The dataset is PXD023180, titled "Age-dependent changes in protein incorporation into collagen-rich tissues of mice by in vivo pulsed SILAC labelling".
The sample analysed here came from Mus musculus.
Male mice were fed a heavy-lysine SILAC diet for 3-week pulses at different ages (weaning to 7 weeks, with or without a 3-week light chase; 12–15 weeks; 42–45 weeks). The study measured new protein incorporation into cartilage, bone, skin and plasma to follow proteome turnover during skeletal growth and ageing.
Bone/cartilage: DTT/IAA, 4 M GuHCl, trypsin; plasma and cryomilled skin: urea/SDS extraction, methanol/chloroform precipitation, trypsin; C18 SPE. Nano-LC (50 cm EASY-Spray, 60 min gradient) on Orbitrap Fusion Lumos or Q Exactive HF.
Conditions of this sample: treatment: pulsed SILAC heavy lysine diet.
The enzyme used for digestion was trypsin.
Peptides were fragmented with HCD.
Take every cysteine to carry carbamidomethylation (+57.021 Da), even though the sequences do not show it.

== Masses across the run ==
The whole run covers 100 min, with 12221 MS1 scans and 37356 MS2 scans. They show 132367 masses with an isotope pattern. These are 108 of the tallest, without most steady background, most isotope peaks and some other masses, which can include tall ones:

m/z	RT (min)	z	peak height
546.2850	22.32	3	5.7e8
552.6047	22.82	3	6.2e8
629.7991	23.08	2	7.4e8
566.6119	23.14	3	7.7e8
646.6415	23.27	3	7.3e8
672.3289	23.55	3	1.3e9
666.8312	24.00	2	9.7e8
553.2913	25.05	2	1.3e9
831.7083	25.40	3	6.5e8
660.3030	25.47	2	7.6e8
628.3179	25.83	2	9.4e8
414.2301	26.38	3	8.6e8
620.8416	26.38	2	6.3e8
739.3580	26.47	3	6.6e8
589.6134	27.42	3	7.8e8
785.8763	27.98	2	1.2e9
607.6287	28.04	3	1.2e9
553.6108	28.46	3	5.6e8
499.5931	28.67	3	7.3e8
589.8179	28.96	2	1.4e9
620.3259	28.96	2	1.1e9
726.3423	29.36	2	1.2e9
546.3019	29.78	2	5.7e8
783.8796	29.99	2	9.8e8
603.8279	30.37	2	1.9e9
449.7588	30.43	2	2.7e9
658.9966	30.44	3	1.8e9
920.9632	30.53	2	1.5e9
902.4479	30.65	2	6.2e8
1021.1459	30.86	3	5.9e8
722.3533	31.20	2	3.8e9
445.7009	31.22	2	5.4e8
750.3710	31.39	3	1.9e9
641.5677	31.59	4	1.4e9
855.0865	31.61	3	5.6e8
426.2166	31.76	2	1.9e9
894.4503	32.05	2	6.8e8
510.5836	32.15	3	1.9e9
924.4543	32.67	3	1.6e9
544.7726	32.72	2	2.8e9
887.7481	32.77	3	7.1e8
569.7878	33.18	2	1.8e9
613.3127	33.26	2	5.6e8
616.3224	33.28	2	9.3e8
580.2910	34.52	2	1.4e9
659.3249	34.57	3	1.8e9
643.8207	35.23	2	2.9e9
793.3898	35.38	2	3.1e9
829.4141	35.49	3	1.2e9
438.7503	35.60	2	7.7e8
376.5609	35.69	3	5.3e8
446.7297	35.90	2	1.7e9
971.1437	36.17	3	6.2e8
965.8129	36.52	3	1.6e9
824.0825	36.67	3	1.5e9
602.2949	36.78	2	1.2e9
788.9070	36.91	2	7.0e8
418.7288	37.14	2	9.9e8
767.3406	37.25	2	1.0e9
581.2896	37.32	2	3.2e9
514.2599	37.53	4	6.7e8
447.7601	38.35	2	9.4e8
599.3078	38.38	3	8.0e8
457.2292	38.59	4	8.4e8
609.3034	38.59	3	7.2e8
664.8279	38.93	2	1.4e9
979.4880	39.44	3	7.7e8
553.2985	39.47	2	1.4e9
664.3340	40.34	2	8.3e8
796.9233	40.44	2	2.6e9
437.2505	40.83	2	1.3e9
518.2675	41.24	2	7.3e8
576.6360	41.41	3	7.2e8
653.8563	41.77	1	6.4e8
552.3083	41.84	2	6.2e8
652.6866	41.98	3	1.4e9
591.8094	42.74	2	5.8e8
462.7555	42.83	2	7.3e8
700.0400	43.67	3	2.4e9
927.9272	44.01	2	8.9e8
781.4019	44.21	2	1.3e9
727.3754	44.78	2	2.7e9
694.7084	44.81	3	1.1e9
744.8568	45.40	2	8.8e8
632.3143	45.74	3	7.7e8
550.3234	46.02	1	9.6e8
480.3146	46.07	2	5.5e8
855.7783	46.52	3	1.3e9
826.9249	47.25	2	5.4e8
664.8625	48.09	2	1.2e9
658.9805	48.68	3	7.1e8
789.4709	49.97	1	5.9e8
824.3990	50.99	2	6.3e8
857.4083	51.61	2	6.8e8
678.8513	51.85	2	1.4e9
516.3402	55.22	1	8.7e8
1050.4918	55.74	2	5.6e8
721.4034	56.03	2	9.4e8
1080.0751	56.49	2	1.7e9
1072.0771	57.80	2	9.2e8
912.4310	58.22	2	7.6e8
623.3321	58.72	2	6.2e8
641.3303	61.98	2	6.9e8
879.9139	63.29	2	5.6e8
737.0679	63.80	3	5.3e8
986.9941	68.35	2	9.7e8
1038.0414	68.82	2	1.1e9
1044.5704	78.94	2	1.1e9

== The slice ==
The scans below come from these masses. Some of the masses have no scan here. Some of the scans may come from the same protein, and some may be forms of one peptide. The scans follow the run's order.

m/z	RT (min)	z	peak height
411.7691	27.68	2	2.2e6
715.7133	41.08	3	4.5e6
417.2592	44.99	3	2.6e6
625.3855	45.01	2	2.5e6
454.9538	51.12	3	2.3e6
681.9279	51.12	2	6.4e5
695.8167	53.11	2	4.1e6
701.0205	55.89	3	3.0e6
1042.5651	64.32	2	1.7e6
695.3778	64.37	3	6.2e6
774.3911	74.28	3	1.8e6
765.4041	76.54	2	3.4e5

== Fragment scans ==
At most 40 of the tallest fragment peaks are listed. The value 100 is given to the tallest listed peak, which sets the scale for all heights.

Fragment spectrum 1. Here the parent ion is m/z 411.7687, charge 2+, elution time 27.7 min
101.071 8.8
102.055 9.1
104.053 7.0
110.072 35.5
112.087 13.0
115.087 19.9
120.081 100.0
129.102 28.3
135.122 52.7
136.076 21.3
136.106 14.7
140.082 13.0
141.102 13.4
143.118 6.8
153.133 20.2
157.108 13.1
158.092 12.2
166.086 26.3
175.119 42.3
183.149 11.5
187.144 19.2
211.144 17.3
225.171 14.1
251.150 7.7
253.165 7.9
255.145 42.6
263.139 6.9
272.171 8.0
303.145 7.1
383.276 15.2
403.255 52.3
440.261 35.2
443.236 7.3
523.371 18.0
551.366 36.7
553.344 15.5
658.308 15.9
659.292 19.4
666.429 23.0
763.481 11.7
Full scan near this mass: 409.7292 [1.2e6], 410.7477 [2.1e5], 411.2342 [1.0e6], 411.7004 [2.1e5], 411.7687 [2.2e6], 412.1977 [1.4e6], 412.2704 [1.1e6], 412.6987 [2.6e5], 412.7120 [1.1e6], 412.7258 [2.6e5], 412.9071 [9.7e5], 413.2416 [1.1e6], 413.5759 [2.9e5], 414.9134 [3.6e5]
Candidate peptides: {"RLIPAPR": "99%"}
Source protein: Small ribosomal subunit protein uS5 (Rps2, P25444) (or a close relative)
Peak identities: 112.087 = imm. R-NH3; 157.108 = y1-H2O; 158.092 = y1-NH3; 175.119 = y1; 253.165 = b2-NH3; 255.145 = y2-NH3; 272.171 = y2; 383.276 = b3; 403.255 = p-NH3++; 440.261 = y4; 523.371 = a5; 551.366 = b5; 553.344 = y5; 666.429 = y6

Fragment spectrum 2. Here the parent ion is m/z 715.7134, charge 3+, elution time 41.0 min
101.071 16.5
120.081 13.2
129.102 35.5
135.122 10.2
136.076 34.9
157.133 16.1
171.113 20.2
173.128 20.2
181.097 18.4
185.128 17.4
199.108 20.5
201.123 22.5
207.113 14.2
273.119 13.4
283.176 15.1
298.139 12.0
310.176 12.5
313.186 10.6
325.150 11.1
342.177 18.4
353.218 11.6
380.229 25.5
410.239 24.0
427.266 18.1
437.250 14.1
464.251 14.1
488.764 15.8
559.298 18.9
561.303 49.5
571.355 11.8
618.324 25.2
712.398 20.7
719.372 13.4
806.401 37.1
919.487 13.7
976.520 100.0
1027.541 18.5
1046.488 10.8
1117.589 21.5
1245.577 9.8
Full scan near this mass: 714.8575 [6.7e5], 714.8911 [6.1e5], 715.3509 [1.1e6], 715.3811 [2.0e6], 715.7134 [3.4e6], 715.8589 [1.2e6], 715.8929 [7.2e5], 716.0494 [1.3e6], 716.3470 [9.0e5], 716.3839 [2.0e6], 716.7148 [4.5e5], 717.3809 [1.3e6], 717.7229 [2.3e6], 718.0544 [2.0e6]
Candidate peptides: no confident match

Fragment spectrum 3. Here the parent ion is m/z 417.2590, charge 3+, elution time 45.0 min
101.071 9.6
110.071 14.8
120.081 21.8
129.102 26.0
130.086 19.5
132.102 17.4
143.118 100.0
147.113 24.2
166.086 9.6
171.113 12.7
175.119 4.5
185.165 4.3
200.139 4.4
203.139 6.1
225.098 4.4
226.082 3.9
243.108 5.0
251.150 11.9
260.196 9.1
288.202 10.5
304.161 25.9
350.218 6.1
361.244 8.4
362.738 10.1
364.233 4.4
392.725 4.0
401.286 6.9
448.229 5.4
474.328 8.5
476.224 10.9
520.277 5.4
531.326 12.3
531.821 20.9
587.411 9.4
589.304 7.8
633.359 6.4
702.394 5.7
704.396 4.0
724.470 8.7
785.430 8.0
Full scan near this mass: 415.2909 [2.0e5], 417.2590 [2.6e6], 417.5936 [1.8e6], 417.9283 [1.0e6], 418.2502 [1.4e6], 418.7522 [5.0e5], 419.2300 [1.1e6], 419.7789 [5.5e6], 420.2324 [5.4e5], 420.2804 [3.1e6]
Candidate peptides: {"GLQNLHLLTLK": "99%"}
Source protein: Microfibril-associated glycoprotein 4 (Mfap4, Q9D1H9)
Peak identities: 101.071 = imm. Q; 110.071 = imm. H; 129.102 = y1-H2O; 130.086 = y1-NH3; 143.118 = a2; 147.113 = y1; 171.113 = b2; 243.108 = internal-QN; 251.150 = internal-LH; 260.196 = y2; 361.244 = y3; 362.738 = y6++; 364.233 = internal-LHL; 474.328 = y4; 531.326 = y9-H2O++; 531.821 = y9-NH3++; 587.411 = y5; 724.470 = y6

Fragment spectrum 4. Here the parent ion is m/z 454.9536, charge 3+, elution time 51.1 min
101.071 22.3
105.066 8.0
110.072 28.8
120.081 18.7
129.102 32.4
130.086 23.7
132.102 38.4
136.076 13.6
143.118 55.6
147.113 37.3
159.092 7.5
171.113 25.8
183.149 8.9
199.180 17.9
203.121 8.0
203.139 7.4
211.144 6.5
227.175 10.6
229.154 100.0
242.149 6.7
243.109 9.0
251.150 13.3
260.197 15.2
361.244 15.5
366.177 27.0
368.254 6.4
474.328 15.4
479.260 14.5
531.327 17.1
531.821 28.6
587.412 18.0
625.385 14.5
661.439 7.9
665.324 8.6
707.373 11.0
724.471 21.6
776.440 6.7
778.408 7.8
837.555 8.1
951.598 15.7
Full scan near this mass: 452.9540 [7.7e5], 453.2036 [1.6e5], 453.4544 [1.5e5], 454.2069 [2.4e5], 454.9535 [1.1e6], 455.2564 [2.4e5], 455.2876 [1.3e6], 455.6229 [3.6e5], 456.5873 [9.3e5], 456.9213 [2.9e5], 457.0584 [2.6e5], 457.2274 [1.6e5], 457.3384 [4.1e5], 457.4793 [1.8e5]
Relative to scan 3, this peptide measures about 113.08 Da heavier. Recurring here: scan 3's y1, y2, y3, y4, y5 and y6.
Candidate peptides: {"LGLQNLHLLTLK": "99%"}
Source protein: Microfibril-associated glycoprotein 4 (Mfap4, Q9D1H9)
Peak identities: 101.071 = imm. Q; 110.072 = imm. H; 129.102 = y1-H2O; 130.086 = y1-NH3; 143.118 = a2; 147.113 = y1; 171.113 = b2; 199.180 = internal-LL-CO; 227.175 = internal-LL; 229.154 = y4-NH3++; 242.149 = internal-LQ; 243.109 = internal-QN; 251.150 = internal-LH; 260.197 = y2; 361.244 = y3; 474.328 = y4; 531.327 = y9-H2O++; 531.821 = y9-NH3++; 587.412 = y5; 625.385 = y11++; 724.471 = y6; 776.440 = b7; 837.555 = y7; 951.598 = y8

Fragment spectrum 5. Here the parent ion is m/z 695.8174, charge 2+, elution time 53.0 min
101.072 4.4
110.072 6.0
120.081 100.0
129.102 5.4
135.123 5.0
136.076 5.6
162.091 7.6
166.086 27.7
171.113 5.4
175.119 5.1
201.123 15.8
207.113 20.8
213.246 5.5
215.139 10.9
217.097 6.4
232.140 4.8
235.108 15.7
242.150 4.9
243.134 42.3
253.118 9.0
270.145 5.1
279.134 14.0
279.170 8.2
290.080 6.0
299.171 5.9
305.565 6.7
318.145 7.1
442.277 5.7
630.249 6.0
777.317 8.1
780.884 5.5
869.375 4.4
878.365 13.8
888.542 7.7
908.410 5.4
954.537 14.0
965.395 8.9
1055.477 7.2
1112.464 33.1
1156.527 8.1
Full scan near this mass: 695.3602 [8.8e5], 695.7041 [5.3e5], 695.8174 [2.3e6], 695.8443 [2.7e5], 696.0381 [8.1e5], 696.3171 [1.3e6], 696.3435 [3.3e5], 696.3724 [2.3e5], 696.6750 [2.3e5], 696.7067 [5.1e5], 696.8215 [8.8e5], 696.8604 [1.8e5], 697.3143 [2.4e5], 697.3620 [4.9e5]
Candidate peptides: {"FSTFDRDQDLF": "99%"}
Source protein: Microfibril-associated glycoprotein 4 (Mfap4, Q9D1H9)
Peak identities: 101.072 = imm. Q; 120.081 = imm. F; 166.086 = y1; 207.113 = a2; 217.097 = b2-H2O; 235.108 = b2; 279.170 = y2; 318.145 = b3-H2O; 869.375 = b7; 908.410 = y7; 1055.477 = y8; 1112.464 = b9; 1156.527 = y9

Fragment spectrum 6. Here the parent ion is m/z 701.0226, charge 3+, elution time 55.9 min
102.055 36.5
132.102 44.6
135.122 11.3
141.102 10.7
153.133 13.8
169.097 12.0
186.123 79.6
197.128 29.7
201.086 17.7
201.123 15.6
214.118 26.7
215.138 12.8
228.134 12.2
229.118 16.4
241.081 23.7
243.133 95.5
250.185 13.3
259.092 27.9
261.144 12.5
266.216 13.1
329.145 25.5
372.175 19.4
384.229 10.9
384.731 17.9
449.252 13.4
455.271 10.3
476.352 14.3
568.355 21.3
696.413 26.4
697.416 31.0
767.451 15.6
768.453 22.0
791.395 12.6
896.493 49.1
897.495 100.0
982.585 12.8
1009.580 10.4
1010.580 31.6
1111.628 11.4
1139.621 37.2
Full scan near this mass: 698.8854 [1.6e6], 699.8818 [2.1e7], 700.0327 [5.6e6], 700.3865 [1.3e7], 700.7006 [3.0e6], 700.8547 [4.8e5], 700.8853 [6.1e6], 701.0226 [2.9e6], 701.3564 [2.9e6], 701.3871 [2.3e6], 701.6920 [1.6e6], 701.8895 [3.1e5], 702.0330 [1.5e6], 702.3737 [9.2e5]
Candidate peptides: {"NVDLLSDMVQEHDEPILK(+6.02)": "75%"}
Source protein: Nucleosome assembly protein 1-like 1 (Nap1l1, P28656), if the peptide is right
Peak identities: 102.055 = imm. E; 135.122 = y1-H2O; 153.133 = y1; 186.123 = a2; 214.118 = b2; 266.216 = y2; 329.145 = b3; 476.352 = y4

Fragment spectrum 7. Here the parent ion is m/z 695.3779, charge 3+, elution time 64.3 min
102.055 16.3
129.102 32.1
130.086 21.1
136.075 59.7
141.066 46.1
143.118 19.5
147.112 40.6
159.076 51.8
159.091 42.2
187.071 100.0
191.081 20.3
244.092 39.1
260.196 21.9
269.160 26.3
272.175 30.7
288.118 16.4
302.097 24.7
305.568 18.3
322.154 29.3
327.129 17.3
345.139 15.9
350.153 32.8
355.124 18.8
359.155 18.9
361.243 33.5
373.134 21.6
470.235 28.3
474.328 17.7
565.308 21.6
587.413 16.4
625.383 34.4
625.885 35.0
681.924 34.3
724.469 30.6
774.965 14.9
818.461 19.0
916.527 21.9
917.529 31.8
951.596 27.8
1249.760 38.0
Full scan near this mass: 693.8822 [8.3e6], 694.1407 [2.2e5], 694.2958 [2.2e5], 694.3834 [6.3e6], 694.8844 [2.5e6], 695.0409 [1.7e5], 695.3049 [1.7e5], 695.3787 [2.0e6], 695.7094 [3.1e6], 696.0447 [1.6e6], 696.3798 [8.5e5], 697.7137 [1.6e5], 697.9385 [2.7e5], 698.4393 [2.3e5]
Compared with scan 4, this peptide measures about 721.27 Da heavier. The peaks in common include scan 4's y1, y2, y3, y4, y5, y6, y8 and y11++.
Candidate peptides: {"ADGEYWLGLQNLHLLTLK": "99%"}
Source protein: Microfibril-associated glycoprotein 4 (Mfap4, Q9D1H9)
Peak identities: 102.055 = imm. E; 129.102 = y1-H2O; 130.086 = y1-NH3; 136.075 = imm. Y; 147.112 = y1; 159.076 = a2; 159.091 = imm. W; 187.071 = b2; 244.092 = b3; 260.196 = y2; 302.097 = internal-DGE; 345.139 = a4; 355.124 = b4-H2O; 361.243 = y3; 373.134 = b4; 474.328 = y4; 587.413 = y5; 625.383 = y11++; 625.885 = y11++ M+1; 681.924 = y12++; 724.469 = y6; 774.965 = y13++; 951.596 = y8; 1249.760 = y11

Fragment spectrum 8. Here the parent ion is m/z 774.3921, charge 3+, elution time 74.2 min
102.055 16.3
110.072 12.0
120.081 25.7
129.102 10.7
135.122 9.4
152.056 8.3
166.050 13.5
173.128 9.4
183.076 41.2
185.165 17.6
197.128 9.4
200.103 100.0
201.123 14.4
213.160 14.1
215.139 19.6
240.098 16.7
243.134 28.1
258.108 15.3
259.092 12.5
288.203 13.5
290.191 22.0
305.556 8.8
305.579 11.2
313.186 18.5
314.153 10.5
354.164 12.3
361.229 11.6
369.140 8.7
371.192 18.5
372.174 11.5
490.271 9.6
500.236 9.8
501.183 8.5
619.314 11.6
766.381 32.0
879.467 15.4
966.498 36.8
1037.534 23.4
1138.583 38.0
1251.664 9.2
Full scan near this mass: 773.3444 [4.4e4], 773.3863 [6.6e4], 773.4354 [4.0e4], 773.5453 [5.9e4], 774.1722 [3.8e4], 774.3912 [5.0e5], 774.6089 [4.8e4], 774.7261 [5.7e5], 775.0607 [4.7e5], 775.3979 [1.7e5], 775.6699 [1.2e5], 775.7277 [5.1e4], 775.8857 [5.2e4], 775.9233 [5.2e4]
Candidate peptides: {"AQLEQELEELTASLFEEAHK(+6.02)": "99%"}
Source protein: Guanine nucleotide exchange factor for Rab-3A (Rab3il1, Q8VDV3)
Peak identities: 102.055 = imm. E; 110.072 = imm. H; 120.081 = imm. F; 135.122 = y1-H2O; 173.128 = internal-SL-CO; 183.076 = b2-NH3; 197.128 = internal-LT-H2O; 200.103 = b2; 201.123 = internal-SL; 215.139 = internal-LT; 240.098 = internal-EQ-H2O; 243.134 = internal-LE; 258.108 = internal-EQ; 259.092 = internal-EE; 290.191 = y2; 313.186 = b3; 354.164 = internal-ELE-H2O; 361.229 = y3; 371.192 = internal-QLE; 372.174 = internal-ELE; 490.271 = y4; 500.236 = internal-LEQE; 619.314 = y5; 766.381 = y6; 879.467 = y7; 966.498 = y8; 1037.534 = y9; 1138.583 = y10; 1251.664 = y11

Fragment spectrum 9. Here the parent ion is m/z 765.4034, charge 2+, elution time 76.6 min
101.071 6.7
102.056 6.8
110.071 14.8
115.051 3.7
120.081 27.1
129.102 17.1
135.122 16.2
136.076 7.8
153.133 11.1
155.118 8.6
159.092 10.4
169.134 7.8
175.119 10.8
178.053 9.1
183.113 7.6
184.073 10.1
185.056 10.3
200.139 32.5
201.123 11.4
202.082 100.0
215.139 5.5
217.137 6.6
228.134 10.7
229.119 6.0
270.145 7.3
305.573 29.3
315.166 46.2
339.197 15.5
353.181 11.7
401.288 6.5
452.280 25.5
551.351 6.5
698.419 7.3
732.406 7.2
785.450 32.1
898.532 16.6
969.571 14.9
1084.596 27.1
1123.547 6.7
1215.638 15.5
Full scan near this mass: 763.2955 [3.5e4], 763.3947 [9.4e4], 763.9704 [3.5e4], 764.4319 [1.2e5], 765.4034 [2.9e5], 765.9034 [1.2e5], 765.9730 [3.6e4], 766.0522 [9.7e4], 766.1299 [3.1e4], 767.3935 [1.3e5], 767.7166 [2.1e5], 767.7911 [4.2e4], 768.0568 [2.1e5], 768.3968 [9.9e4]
Candidate peptides: {"SNLMDAISFVLGEK(+6.02)": "99%"}
Source protein: Structural maintenance of chromosomes protein 1A (Smc1a, Q9CU62)
Peak identities: 102.056 = imm. E; 120.081 = imm. F; 135.122 = y1-H2O; 153.133 = y1; 183.113 = internal-IS-H2O; 184.073 = b2-H2O; 185.056 = b2-NH3; 200.139 = internal-NL-CO; 201.123 = internal-IS; 202.082 = b2; 228.134 = internal-NL; 315.166 = b3; 339.197 = y3; 452.280 = y4; 551.351 = y5; 698.419 = y6; 785.450 = y7; 898.532 = y8; 969.571 = y9; 1084.596 = y10; 1215.638 = y11

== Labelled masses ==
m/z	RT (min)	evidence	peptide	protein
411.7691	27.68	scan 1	RLIPAPR	Rps2 (or a close relative)
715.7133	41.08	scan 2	unknown	-
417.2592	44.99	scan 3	GLQNLHLLTLK	Mfap4
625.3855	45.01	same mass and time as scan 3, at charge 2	GLQNLHLLTLK	Mfap4
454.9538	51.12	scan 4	LGLQNLHLLTLK	Mfap4
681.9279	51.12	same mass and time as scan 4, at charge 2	LGLQNLHLLTLK	Mfap4
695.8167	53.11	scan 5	FSTFDRDQDLF	Mfap4
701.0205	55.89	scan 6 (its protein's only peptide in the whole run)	NVDLLSDMVQEHDEPILK(+6.02) (uncertain)	Nap1l1, if the peptide is right (rests on one peptide)
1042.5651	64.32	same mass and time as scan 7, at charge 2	ADGEYWLGLQNLHLLTLK	Mfap4
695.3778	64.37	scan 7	ADGEYWLGLQNLHLLTLK	Mfap4
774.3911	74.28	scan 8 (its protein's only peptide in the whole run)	AQLEQELEELTASLFEEAHK(+6.02)	Rab3il1 (rests on one peptide)
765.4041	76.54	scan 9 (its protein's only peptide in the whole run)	SNLMDAISFVLGEK(+6.02)	Smc1a (rests on one peptide)

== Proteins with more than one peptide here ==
- Scans 3, 4, 5 and 7: 4 peptides of Microfibril-associated glycoprotein 4 (Mfap4, Q9D1H9). These scans cover residues 108-125 and 187-197 of its 257 residues.